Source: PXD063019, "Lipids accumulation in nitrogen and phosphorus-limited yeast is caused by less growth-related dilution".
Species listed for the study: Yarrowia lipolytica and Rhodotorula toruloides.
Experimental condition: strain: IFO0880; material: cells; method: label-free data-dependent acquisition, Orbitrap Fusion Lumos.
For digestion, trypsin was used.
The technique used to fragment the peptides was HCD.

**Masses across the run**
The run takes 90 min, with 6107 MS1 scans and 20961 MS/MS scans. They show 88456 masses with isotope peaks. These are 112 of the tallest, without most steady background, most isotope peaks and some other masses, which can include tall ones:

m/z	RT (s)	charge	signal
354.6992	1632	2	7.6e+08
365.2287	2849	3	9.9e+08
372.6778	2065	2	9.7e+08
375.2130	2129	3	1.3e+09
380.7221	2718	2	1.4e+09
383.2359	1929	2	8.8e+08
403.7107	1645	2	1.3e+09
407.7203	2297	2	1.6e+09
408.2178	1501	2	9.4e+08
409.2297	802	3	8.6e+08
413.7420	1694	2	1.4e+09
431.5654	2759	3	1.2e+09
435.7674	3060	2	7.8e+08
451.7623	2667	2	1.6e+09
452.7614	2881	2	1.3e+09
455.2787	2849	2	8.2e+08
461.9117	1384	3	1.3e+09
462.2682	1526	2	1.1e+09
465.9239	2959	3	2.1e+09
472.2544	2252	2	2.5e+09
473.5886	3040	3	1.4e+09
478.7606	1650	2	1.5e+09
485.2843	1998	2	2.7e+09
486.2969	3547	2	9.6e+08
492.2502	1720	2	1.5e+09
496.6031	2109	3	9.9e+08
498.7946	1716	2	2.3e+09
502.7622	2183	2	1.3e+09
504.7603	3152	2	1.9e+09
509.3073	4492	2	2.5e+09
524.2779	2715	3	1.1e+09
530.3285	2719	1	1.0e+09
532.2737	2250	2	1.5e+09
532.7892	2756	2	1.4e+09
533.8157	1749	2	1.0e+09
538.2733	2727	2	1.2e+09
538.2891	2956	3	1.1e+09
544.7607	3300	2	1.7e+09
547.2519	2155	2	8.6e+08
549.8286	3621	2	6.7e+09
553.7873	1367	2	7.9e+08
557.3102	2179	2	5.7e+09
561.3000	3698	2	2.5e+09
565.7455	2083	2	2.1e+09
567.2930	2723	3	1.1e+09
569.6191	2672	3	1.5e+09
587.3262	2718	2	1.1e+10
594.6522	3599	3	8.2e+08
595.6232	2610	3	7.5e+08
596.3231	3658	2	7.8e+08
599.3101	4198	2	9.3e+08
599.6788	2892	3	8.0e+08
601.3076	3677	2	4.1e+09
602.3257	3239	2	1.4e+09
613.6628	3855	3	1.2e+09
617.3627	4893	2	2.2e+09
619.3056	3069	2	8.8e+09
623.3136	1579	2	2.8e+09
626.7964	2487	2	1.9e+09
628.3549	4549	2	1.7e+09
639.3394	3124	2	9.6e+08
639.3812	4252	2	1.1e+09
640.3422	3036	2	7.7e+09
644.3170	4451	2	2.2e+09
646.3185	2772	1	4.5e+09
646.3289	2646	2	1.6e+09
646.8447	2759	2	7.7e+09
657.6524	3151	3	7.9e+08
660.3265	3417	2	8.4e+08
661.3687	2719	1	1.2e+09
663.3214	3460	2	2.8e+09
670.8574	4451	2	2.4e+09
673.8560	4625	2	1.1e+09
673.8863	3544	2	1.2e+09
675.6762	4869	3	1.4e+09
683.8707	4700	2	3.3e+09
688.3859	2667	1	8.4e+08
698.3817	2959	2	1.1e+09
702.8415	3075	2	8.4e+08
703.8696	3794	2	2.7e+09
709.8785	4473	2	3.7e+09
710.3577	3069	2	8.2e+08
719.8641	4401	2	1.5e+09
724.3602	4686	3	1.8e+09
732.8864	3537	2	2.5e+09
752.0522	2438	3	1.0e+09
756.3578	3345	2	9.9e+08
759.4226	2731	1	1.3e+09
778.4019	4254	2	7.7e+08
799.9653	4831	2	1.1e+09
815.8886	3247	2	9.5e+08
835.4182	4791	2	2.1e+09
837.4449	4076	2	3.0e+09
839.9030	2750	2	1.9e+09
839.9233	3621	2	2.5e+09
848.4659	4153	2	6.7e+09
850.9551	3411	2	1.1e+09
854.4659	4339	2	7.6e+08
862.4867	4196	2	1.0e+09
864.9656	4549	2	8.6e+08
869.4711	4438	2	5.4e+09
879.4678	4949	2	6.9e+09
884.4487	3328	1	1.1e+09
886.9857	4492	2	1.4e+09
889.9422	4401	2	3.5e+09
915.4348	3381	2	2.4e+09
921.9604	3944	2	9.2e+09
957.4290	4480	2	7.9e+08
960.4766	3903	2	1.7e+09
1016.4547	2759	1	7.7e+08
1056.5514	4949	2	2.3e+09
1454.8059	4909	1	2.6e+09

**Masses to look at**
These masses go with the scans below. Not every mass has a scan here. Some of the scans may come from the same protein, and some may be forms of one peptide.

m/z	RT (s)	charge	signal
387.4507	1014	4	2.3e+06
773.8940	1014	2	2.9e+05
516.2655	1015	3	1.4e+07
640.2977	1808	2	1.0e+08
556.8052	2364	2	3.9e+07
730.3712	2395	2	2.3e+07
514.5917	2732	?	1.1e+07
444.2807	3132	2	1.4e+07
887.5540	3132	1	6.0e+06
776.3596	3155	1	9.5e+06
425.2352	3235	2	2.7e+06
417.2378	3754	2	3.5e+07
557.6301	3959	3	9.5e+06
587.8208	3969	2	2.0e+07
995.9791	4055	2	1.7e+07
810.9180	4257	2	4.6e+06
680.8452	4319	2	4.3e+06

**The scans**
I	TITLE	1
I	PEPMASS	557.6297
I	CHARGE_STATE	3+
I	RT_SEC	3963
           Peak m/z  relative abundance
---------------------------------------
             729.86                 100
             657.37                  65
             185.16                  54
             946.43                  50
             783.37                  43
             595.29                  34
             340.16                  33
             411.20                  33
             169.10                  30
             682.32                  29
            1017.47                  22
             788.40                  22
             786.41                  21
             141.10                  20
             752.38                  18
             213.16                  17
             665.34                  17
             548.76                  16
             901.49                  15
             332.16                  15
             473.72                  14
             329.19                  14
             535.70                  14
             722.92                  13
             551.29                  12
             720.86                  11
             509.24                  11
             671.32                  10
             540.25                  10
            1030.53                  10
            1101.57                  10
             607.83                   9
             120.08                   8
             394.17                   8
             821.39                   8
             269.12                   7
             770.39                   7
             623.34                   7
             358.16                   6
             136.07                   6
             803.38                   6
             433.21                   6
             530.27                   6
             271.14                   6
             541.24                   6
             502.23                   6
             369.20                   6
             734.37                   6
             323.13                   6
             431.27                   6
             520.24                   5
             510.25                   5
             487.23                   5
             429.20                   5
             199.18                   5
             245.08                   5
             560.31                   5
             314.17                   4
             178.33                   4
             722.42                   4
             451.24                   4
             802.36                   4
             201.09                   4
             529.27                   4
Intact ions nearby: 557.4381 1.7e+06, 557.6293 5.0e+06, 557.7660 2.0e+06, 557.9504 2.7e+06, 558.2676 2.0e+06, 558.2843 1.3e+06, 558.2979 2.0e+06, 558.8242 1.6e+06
Possible peptides:
- VIEDIAELMPEGARK: high
Protein: THO complex subunit 2 (FGENESH: predicted gene_6.356, A0A0K3CF41)
Identified fragments: a2 at 185.16, internal AE at 201.09, b2 at 213.16, internal ED at 245.08, internal IAE at 314.17, y6++ at 329.19, internal IED at 358.16, internal EDIA at 429.20, y4 at 431.27, y8++ at 451.24, y10++ at 551.29, y5 at 560.31, y11++ at 607.83, b6-H2O at 623.34, y6 at 657.37, y12++ at 665.34, y13-H2O++ at 720.86, y13++ at 729.86, b7-H2O at 752.38, b7 at 770.39, y14++ at 786.41, y7 at 788.40, y8 at 901.49, y9 at 1030.53, y10 at 1101.57

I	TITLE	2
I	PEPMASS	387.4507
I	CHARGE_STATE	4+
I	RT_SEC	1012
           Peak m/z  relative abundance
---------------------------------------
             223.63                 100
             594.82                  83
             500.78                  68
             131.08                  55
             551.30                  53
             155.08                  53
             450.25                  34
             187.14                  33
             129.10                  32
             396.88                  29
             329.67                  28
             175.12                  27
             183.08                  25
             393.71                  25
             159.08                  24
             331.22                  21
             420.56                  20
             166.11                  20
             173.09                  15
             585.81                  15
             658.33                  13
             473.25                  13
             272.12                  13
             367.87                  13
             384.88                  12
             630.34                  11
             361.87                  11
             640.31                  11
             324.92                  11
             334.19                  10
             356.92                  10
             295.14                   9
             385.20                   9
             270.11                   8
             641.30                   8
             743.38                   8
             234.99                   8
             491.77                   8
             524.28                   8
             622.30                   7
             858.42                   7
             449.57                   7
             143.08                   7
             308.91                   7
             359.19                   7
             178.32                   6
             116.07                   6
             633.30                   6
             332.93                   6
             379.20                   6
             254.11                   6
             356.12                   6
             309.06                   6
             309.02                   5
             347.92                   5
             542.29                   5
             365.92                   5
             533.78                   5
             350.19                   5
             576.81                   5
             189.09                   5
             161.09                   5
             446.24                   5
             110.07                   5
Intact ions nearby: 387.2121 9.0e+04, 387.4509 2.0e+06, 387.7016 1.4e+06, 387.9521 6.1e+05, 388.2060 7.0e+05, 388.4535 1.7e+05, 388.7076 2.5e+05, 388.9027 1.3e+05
Possible peptides:
- EASASTTLKPDDRR: high
Protein: THO complex subunit 2 (FGENESH: predicted gene_6.356, A0A0K3CF41)
Identified fragments: internal AS-CO at 131.08, internal AS at 159.08, internal ST-CO at 161.09, y2++ at 166.11, a2 at 173.09, y1 at 175.12, b2-H2O at 183.08, internal ST at 189.09, y3++ at 223.63, b3-H2O at 270.11, y5++ at 329.67, y2 at 331.22, y8+++ at 334.19, y9+++ at 367.87, y6-NH3++ at 385.20, y6++ at 393.71, y10+++ at 396.88, y11+++ at 420.56, y3 at 446.24, y12+++ at 449.57, y7++ at 450.25, y13+++ at 473.25, y8-H2O++ at 491.77, y8++ at 500.78, y9-H2O++ at 542.29, y9++ at 551.30, y10-H2O++ at 585.81, y10++ at 594.82, y11++ at 630.34, y5-H2O at 640.31, y5-NH3 at 641.30, y5 at 658.33

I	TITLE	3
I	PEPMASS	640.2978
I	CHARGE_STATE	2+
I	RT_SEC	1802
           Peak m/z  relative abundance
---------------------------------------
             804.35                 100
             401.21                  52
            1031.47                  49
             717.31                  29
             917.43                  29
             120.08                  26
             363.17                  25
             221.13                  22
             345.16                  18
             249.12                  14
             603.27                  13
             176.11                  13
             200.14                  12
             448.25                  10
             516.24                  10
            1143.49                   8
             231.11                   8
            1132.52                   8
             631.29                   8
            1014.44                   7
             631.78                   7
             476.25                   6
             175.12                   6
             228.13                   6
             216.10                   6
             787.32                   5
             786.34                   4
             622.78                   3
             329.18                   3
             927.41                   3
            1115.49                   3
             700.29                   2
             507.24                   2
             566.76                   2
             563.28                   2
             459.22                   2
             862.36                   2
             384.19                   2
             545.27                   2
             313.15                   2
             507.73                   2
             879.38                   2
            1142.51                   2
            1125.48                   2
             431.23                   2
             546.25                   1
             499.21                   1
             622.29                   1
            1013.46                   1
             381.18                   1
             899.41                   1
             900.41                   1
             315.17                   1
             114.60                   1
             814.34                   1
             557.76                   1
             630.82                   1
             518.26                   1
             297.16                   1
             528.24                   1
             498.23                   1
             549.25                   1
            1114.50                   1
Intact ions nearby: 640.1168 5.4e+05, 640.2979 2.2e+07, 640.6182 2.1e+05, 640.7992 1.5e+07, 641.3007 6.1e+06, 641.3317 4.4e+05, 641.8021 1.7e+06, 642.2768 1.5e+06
Possible peptides:
- FTNLSNSDPER: high
Protein: FGENESH: predicted gene_1.120 protein (FGENESH: predicted gene_1.120, A0A0K3C3V7)
Identified fragments: immonium F at 120.08, y1 at 175.12, internal NL-CO at 200.14, internal TN at 216.10, a2 at 221.13, internal NL at 228.13, b2-H2O at 231.11, b2 at 249.12, internal NLS-H2O at 297.16, internal NLS at 315.17, internal TNL at 329.18, b3-H2O at 345.16, b3 at 363.17, y3-NH3 at 384.19, y3 at 401.21, a4 at 448.25, y8++ at 459.22, b4 at 476.25, y4-H2O at 498.23, y4-NH3 at 499.21, y9-H2O++ at 507.24, y9-NH3++ at 507.73, y4 at 516.24, b5-H2O at 545.27, b5-NH3 at 546.25, y10-H2O++ at 557.76, b5 at 563.28, y10++ at 566.76, y5 at 603.27, parent-H2O++ at 631.29, parent-NH3++ at 631.78, y6-NH3 at 700.29, y6 at 717.31, y7-H2O at 786.34, y7-NH3 at 787.32, y7 at 804.35, b8-NH3 at 862.36, b8 at 879.38, y8-H2O at 899.41, y8-NH3 at 900.41, y8 at 917.43, y9-H2O at 1013.46, y9-NH3 at 1014.44, y9 at 1031.47, y10-H2O at 1114.50, y10-NH3 at 1115.49, y10 at 1132.52

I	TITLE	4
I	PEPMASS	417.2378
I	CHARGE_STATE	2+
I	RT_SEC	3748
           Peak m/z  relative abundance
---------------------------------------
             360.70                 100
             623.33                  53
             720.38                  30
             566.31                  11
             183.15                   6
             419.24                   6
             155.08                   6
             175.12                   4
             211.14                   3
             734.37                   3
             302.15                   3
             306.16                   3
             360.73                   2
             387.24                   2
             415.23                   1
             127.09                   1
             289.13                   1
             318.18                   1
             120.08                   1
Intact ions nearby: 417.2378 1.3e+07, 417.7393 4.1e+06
Possible peptides:
- LPGFLMR: high
Protein: BY PROTMAP: gi|472580555|gb|EMS18347.1| carboxylesterase type B [Rhodosporidium toruloides NP11] gi|647401877|emb|CDR48232.1| RHTO0S16e04104g1_1 [Rhodosporidium toruloides] (FGENESH: predicted gene_6.322, A0A0K3CCQ5)
Identified fragments: immonium F at 120.08, internal PG-CO at 127.09, internal PG at 155.08, y1 at 175.12, a2 at 183.15, b2 at 211.14, y2-NH3 at 289.13, internal PGF at 302.15, y2 at 306.16, internal GFL at 318.18, y6++ at 360.70, a4 at 387.24, b4 at 415.23, y3 at 419.24, y4 at 566.31, y5 at 623.33, y6 at 720.38

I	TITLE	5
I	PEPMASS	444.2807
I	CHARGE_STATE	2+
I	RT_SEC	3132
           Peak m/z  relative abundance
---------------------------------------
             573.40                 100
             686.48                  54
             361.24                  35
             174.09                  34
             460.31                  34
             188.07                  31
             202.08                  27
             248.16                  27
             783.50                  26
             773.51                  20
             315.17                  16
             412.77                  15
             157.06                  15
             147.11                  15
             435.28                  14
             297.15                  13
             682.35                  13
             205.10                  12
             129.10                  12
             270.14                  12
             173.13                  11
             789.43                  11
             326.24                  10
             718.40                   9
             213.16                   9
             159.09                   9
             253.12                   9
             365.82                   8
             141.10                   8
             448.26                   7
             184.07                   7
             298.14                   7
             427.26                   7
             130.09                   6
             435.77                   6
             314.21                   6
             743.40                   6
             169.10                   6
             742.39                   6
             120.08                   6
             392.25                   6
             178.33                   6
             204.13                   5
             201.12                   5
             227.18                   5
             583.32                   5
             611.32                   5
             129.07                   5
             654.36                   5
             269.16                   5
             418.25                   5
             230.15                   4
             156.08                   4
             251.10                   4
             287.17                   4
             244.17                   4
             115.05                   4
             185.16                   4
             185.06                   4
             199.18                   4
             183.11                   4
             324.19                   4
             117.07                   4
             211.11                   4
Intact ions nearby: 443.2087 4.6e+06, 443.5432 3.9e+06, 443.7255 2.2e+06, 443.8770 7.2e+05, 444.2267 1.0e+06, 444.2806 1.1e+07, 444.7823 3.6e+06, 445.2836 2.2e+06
Possible peptides:
- NSILVLTK: high
Protein: THO complex subunit 2 (FGENESH: predicted gene_6.356, A0A0K3CF41)
Identified fragments: y1-H2O at 129.10, y1-NH3 at 130.09, y1 at 147.11, internal SI-CO at 173.13, a2 at 174.09, internal SI-H2O at 183.11, b2-H2O at 184.07, b2-NH3 at 185.06, internal LV-CO at 185.16, internal IL-CO at 199.18, internal SI at 201.12, b2 at 202.08, internal LV at 213.16, internal IL at 227.18, y2-H2O at 230.15, y2 at 248.16, a3 at 287.17, b3-H2O at 297.15, b3-NH3 at 298.14, internal SIL at 314.21, b3 at 315.17, internal ILV at 326.24, y3 at 361.24, parent-H2O++ at 435.28, parent-NH3++ at 435.77, y4 at 460.31, y5 at 573.40, y6 at 686.48, y7 at 773.51

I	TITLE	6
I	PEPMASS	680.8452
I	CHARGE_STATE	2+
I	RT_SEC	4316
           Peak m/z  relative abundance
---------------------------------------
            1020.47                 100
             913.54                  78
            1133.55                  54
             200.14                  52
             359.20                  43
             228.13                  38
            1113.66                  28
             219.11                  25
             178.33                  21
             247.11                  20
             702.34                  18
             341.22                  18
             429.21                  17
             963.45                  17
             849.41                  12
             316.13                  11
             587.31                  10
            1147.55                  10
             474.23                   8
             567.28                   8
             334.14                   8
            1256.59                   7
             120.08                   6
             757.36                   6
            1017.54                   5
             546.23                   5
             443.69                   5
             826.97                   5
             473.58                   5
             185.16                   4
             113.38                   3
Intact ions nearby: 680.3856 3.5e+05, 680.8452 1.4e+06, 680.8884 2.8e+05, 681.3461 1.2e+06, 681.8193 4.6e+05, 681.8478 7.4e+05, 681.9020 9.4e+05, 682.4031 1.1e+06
Possible peptides:
- NLIGNFDLDPSR: high
Protein: THO complex subunit 2 (FGENESH: predicted gene_6.356, A0A0K3CF41)
Identified fragments: immonium F at 120.08, a2 at 200.14, b2 at 228.13, b3 at 341.22, y3 at 359.20, y4 at 474.23, y10++ at 567.28, y5 at 587.31, y6 at 702.34, b7-NH3 at 757.36, y7 at 849.41, y8 at 963.45, y9 at 1020.47, y10 at 1133.55

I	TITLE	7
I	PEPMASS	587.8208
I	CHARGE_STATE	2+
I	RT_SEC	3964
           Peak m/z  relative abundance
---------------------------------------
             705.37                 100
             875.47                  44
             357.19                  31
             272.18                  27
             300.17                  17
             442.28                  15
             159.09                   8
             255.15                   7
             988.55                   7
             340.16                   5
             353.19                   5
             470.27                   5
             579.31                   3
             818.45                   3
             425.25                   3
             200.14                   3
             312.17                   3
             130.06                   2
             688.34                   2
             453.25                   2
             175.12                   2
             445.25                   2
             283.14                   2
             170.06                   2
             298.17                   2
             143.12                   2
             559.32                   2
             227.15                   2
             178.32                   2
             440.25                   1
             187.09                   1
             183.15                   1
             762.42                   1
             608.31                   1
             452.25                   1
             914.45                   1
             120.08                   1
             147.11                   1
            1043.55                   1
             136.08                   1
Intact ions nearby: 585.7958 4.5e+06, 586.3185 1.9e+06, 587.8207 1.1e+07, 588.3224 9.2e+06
Possible peptides:
- WLGIPYAQAR: high
Protein: BY PROTMAP: gi|472580555|gb|EMS18347.1| carboxylesterase type B [Rhodosporidium toruloides NP11] gi|647401877|emb|CDR48232.1| RHTO0S16e04104g1_1 [Rhodosporidium toruloides] (FGENESH: predicted gene_6.322, A0A0K3CCQ5)
Identified fragments: immonium Y at 136.08, immonium W at 159.09, y1 at 175.12, a2 at 272.18, b2 at 300.17, y6++ at 353.19, b3 at 357.19, a4 at 442.28, y4 at 445.25, b4 at 470.27, parent-NH3++ at 579.31, y5 at 608.31, y6-NH3 at 688.34, y6 at 705.37, y7 at 818.45, y8 at 875.47, y9 at 988.55

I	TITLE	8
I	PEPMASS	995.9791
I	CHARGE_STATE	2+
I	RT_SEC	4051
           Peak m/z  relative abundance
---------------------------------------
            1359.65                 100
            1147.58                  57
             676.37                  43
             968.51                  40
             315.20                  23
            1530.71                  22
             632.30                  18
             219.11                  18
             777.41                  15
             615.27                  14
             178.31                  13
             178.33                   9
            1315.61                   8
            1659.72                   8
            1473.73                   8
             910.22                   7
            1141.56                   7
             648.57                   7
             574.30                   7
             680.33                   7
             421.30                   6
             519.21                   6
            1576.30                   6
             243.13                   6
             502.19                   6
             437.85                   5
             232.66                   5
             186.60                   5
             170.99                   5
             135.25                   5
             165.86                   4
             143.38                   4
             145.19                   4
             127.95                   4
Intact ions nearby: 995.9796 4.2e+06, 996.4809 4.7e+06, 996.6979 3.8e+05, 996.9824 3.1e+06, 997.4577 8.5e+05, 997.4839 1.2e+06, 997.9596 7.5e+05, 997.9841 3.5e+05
Possible peptides:
- FAIEGNPDPSWTPYTPAK: fairly high
Protein: BY PROTMAP: gi|472580555|gb|EMS18347.1| carboxylesterase type B [Rhodosporidium toruloides NP11] gi|647401877|emb|CDR48232.1| RHTO0S16e04104g1_1 [Rhodosporidium toruloides] (FGENESH: predicted gene_6.322, A0A0K3CCQ5)
Identified fragments: b2 at 219.11, internal IE at 243.13, y3 at 315.20, y10++ at 574.30, b6-NH3 at 615.27, b6 at 632.30, y6 at 676.37, y12++ at 680.33, y7 at 777.41, y10 at 1147.58, b12 at 1315.61, y12 at 1359.65, y13 at 1473.73, y14 at 1530.71, b15-NH3 at 1659.72

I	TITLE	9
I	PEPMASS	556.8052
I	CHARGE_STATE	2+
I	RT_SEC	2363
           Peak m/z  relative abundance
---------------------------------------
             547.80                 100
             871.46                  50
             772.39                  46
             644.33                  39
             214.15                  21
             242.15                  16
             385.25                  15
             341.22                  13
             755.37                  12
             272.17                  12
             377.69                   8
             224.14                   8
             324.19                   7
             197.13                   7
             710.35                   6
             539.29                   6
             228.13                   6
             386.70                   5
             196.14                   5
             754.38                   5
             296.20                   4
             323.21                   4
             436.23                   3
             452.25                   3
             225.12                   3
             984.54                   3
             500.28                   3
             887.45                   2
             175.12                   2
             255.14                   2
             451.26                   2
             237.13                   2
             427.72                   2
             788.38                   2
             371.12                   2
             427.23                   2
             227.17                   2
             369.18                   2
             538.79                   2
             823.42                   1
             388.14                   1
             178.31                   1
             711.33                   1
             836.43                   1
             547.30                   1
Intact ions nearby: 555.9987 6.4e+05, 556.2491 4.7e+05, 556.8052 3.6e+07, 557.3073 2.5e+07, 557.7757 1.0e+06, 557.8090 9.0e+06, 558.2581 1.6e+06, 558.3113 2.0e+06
Possible peptides:
- QLVQSGDLPR: high
Protein: THO complex subunit 2 (FGENESH: predicted gene_6.356, A0A0K3CF41)
Identified fragments: y1 at 175.12, a2 at 214.15, b2-H2O at 224.14, b2-NH3 at 225.12, internal VQ at 228.13, b2 at 242.15, y2-NH3 at 255.14, y2 at 272.17, b3-H2O at 323.21, b3-NH3 at 324.19, b3 at 341.22, y7-H2O++ at 377.69, y3 at 385.25, y7++ at 386.70, y8-H2O++ at 427.23, y8-NH3++ at 427.72, y8++ at 436.23, b4-H2O at 451.26, b4-NH3 at 452.25, y4 at 500.28, b5-NH3 at 539.29, parent-H2O++ at 547.80, y6 at 644.33, b7-H2O at 710.35, b7-NH3 at 711.33, y7-H2O at 754.38, y7-NH3 at 755.37, y7 at 772.39, b8-H2O at 823.42, y8 at 871.46, y9 at 984.54

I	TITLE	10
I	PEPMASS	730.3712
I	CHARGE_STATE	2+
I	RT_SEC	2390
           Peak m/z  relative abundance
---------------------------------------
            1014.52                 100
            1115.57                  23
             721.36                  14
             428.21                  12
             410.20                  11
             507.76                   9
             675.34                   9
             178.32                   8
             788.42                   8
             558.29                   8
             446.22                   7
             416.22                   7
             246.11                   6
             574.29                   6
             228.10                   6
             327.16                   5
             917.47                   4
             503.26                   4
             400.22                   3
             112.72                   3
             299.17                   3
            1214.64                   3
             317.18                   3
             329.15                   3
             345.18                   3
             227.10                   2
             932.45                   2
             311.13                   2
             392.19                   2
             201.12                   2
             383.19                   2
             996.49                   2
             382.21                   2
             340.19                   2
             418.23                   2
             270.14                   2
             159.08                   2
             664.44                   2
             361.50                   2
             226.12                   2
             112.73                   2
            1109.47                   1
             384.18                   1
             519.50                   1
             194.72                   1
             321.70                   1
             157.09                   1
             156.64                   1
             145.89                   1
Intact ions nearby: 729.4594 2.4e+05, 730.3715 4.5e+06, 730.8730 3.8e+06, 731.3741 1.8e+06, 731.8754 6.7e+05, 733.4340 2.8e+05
Possible peptides:
- TGSVTPELTASPGSR: high
Protein: BY PROTMAP: gi|472587048|gb|EMS24547.1| Ysc84 actin-binding domain protein [Rhodosporidium toruloides NP11] gi|647394767|emb|CDR36001.1| RHTO0S01e12002g1_1 [Rhodosporidium toruloides] (FGENESH: predicted gene_2.368, A0A0K3C8Z4)
Identified fragments: b2 at 159.08, internal VT at 201.12, internal PE at 227.10, b3-H2O at 228.10, b3 at 246.11, a4 at 317.18, b4-H2O at 327.16, internal SPGS at 329.15, internal PEL at 340.19, b4 at 345.18, y4 at 416.22, b5-H2O at 428.21, b5 at 446.22, y5 at 503.26, y10++ at 507.76, y11++ at 558.29, y6 at 574.29, y7 at 675.34, parent-H2O++ at 721.36, y8 at 788.42, y9 at 917.47, y10-H2O at 996.49, y10 at 1014.52, y11 at 1115.57, y12 at 1214.64

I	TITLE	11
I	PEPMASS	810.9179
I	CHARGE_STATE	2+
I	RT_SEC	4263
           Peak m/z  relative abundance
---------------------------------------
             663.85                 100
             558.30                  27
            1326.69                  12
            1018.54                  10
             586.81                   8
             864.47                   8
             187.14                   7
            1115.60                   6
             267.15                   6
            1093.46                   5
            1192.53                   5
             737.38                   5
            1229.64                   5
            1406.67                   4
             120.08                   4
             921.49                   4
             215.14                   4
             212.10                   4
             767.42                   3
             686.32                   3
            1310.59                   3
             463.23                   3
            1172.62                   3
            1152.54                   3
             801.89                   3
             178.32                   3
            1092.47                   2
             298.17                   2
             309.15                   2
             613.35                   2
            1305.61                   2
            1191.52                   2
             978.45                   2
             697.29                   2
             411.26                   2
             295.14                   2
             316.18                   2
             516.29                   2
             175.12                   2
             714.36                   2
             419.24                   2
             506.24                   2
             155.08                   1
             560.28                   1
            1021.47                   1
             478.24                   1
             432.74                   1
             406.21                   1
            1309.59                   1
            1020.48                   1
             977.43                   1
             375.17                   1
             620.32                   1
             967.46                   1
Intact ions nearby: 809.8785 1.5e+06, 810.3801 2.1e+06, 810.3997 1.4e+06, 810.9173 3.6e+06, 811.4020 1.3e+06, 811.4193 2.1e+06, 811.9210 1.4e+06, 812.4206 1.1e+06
Possible peptides:
- FFPGGPPGPPGPPPFR: high
Protein: Uncharacterized protein (AAT19DRAFT_13166, A0A2T0ADS7)
Identified fragments: immonium F at 120.08, internal PG at 155.08, y1 at 175.12, internal PGG at 212.10, a2 at 267.15, b2 at 295.14, internal PGGP at 309.15, internal PGGPP at 406.21, y3 at 419.24, y8++ at 432.74, internal PGGPPG at 463.23, a5 at 478.24, b5 at 506.24, y4 at 516.29, y11++ at 558.30, y12++ at 586.81, y5 at 613.35, y14++ at 663.85, y15++ at 737.38, y7 at 767.42, y8 at 864.47, y9 at 921.49, y10 at 1018.54, y11 at 1115.60, y12 at 1172.62, y13 at 1229.64, y14 at 1326.69
Further peaks fit a co-eluting peptide: TITLVDYQPDVC(nem)K, charge 2, m/z 810.40; its peaks: b2 at 215.14, b3 at 316.18, y2 at 375.17, y5 at 686.32, y7 at 977.43, y8 at 1092.47, y9 at 1191.52

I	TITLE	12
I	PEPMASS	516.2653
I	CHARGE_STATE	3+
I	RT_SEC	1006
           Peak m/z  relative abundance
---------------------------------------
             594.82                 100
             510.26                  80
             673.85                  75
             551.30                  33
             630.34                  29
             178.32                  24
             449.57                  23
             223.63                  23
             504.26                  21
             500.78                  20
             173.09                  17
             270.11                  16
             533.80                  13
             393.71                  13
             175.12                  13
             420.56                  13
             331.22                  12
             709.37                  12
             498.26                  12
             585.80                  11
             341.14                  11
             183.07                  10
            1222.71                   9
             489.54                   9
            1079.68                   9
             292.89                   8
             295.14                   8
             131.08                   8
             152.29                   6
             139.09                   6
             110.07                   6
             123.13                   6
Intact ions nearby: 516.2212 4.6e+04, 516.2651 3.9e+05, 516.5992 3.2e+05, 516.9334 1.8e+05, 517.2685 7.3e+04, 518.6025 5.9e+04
Same neutral mass as scan 2, in a different charge state and at about the same time. Shared peaks include that scan's y3++, y6++, y8++, y9++, y10++, y11++, y11+++ and y12+++.
Possible peptides:
- EASASTTLKPDDRR: high
Protein: THO complex subunit 2 (FGENESH: predicted gene_6.356, A0A0K3CF41)
Identified fragments: a2 at 173.09, y1 at 175.12, b2-H2O at 183.07, y3++ at 223.63, b3-H2O at 270.11, y2 at 331.22, b4-H2O at 341.14, y6++ at 393.71, y11+++ at 420.56, y12+++ at 449.57, y8++ at 500.78, parent-H2O+++ at 510.26, y9++ at 551.30, y10++ at 594.82, y11++ at 630.34, y12++ at 673.85, y13++ at 709.37

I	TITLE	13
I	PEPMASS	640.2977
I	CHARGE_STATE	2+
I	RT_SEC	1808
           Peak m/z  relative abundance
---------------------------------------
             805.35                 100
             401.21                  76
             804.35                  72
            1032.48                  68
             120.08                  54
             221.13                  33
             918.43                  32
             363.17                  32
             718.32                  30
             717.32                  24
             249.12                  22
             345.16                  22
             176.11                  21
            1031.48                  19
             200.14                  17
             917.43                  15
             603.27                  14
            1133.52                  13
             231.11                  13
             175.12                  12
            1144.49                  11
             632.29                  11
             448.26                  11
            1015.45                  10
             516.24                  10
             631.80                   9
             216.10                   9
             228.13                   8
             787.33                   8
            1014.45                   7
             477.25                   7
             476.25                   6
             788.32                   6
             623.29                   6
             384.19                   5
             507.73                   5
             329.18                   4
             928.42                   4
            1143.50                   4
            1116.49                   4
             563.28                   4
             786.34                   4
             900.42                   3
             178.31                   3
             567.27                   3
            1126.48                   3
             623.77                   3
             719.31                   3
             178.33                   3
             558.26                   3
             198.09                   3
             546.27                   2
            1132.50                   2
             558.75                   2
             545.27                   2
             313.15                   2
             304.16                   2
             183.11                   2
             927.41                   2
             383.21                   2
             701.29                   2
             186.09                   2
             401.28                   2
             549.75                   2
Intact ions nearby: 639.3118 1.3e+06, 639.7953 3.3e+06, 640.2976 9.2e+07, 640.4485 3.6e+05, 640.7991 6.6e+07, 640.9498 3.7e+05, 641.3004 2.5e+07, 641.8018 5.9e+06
The same precursor as scan 3 and at about the same time. Shared peaks include that scan's y1, y3, y4, y5, y6, y7, y8 and y9.
Possible peptides:
- FTNLSNSDPER: high
Protein: FGENESH: predicted gene_1.120 protein (FGENESH: predicted gene_1.120, A0A0K3C3V7)
Identified fragments: immonium F at 120.08, y1 at 175.12, internal TN-H2O at 198.09, internal NL-CO at 200.14, internal TN at 216.10, a2 at 221.13, internal NL at 228.13, b2-H2O at 231.11, b2 at 249.12, y2 at 304.16, internal TNL at 329.18, b3-H2O at 345.16, b3 at 363.17, y3-H2O at 383.21, y3-NH3 at 384.19, y3 at 401.21, a4 at 448.26, b4 at 476.25, y4 at 516.24, b5-H2O at 545.27, b5 at 563.28, y5 at 603.27, y6 at 717.32, y7-H2O at 786.34, y7 at 804.35, y8 at 917.43, y9-NH3 at 1014.45, y9 at 1031.48

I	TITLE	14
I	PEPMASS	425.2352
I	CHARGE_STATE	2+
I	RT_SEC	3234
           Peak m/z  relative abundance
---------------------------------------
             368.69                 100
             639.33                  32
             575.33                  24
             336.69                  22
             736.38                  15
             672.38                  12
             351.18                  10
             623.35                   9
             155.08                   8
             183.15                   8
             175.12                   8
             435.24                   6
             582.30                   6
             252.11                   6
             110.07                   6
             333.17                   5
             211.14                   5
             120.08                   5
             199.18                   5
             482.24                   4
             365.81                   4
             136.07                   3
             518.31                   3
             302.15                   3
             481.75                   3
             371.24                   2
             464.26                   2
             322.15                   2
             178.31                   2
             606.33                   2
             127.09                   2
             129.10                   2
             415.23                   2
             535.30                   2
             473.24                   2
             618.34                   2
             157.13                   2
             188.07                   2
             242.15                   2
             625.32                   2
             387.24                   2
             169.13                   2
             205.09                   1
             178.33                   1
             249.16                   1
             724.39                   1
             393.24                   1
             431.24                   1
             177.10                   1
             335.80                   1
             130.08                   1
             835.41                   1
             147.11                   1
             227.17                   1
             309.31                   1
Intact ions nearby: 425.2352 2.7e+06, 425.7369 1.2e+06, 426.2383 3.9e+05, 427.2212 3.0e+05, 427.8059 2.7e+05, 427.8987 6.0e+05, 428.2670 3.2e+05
Compared with scan 4, this peptide measures about 15.99 Da heavier. Shared peaks include scan 4's b2, b4 and y1. Shifted by that mass: scan 4's y2 to 322.15, y3 to 435.24, y4 to 582.30, y5 to 639.33, y6 to 736.38.
Possible peptides:
- LPGFLM(ox)R: high
Protein: BY PROTMAP: gi|472580555|gb|EMS18347.1| carboxylesterase type B [Rhodosporidium toruloides NP11] gi|647401877|emb|CDR48232.1| RHTO0S16e04104g1_1 [Rhodosporidium toruloides] (FGENESH: predicted gene_6.322, A0A0K3CCQ5)
Identified fragments: immonium F at 120.08, internal PG-CO at 127.09, internal PG at 155.08, y1 at 175.12, internal GF-CO at 177.10, a2 at 183.15, internal GF at 205.09, b2 at 211.14, internal PGF at 302.15, y2 at 322.15, y6-CH4SO++ at 336.69, y6++ at 368.69, y3-CH4SO at 371.24, a4 at 387.24, b4 at 415.23, y3 at 435.24, y4-CH4SO at 518.31, y5-CH4SO at 575.33, y4 at 582.30, y5 at 639.33, y6-CH4SO at 672.38, y6 at 736.38

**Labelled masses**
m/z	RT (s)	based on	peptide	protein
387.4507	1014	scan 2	EASASTTLKPDDRR	THO complex subunit 2 (A0A0K3CF41)
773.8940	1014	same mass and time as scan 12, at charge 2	EASASTTLKPDDRR	THO complex subunit 2 (A0A0K3CF41)
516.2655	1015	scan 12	EASASTTLKPDDRR	THO complex subunit 2 (A0A0K3CF41)
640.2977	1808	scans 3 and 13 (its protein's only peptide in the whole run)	FTNLSNSDPER	FGENESH: predicted gene_1.120 protein (A0A0K3C3V7) (rests on one peptide)
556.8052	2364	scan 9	QLVQSGDLPR	THO complex subunit 2 (A0A0K3CF41)
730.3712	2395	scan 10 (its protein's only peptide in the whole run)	TGSVTPELTASPGSR	BY PROTMAP: gi|472587048|gb|EMS24547.1| Ysc84 actin-binding domain protein [Rhodosporidium toruloides NP11] gi|647394767|emb|CDR36001.1| RHTO0S01e12002g1_1 [Rhodosporidium toruloides] (A0A0K3C8Z4) (rests on one peptide)
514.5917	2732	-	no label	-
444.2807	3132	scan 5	NSILVLTK	THO complex subunit 2 (A0A0K3CF41)
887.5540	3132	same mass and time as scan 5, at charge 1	NSILVLTK	THO complex subunit 2 (A0A0K3CF41)
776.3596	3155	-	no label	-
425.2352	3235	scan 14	LPGFLM(ox)R	BY PROTMAP: gi|472580555|gb|EMS18347.1| carboxylesterase type B [Rhodosporidium toruloides NP11] gi|647401877|emb|CDR48232.1| RHTO0S16e04104g1_1 [Rhodosporidium toruloides] (A0A0K3CCQ5)
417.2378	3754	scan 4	LPGFLMR	BY PROTMAP: gi|472580555|gb|EMS18347.1| carboxylesterase type B [Rhodosporidium toruloides NP11] gi|647401877|emb|CDR48232.1| RHTO0S16e04104g1_1 [Rhodosporidium toruloides] (A0A0K3CCQ5)
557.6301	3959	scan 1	VIEDIAELMPEGARK	THO complex subunit 2 (A0A0K3CF41)
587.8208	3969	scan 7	WLGIPYAQAR	BY PROTMAP: gi|472580555|gb|EMS18347.1| carboxylesterase type B [Rhodosporidium toruloides NP11] gi|647401877|emb|CDR48232.1| RHTO0S16e04104g1_1 [Rhodosporidium toruloides] (A0A0K3CCQ5)
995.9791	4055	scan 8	FAIEGNPDPSWTPYTPAK	BY PROTMAP: gi|472580555|gb|EMS18347.1| carboxylesterase type B [Rhodosporidium toruloides NP11] gi|647401877|emb|CDR48232.1| RHTO0S16e04104g1_1 [Rhodosporidium toruloides] (A0A0K3CCQ5)
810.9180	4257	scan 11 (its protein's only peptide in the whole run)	FFPGGPPGPPGPPPFR	Uncharacterized protein (A0A2T0ADS7) (rests on one peptide)
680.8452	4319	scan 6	NLIGNFDLDPSR	THO complex subunit 2 (A0A0K3CF41)

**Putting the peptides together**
- Scans 1, 2, 5, 6, 9 and 12: 5 peptides of THO complex subunit 2 (FGENESH: predicted gene_6.356, A0A0K3CF41). These scans cover residues 184-193, 287-298, 1114-1128, 1166-1179 and 1383-1390 of its 1998 residues.
- Scans 4, 7, 8 and 14: 3 peptides of BY PROTMAP: gi|472580555|gb|EMS18347.1| carboxylesterase type B [Rhodosporidium toruloides NP11] gi|647401877|emb|CDR48232.1| RHTO0S16e04104g1_1 [Rhodosporidium toruloides] (FGENESH: predicted gene_6.322, A0A0K3CCQ5). These scans cover residues 47-56, 94-100 and 497-514 of its 560 residues.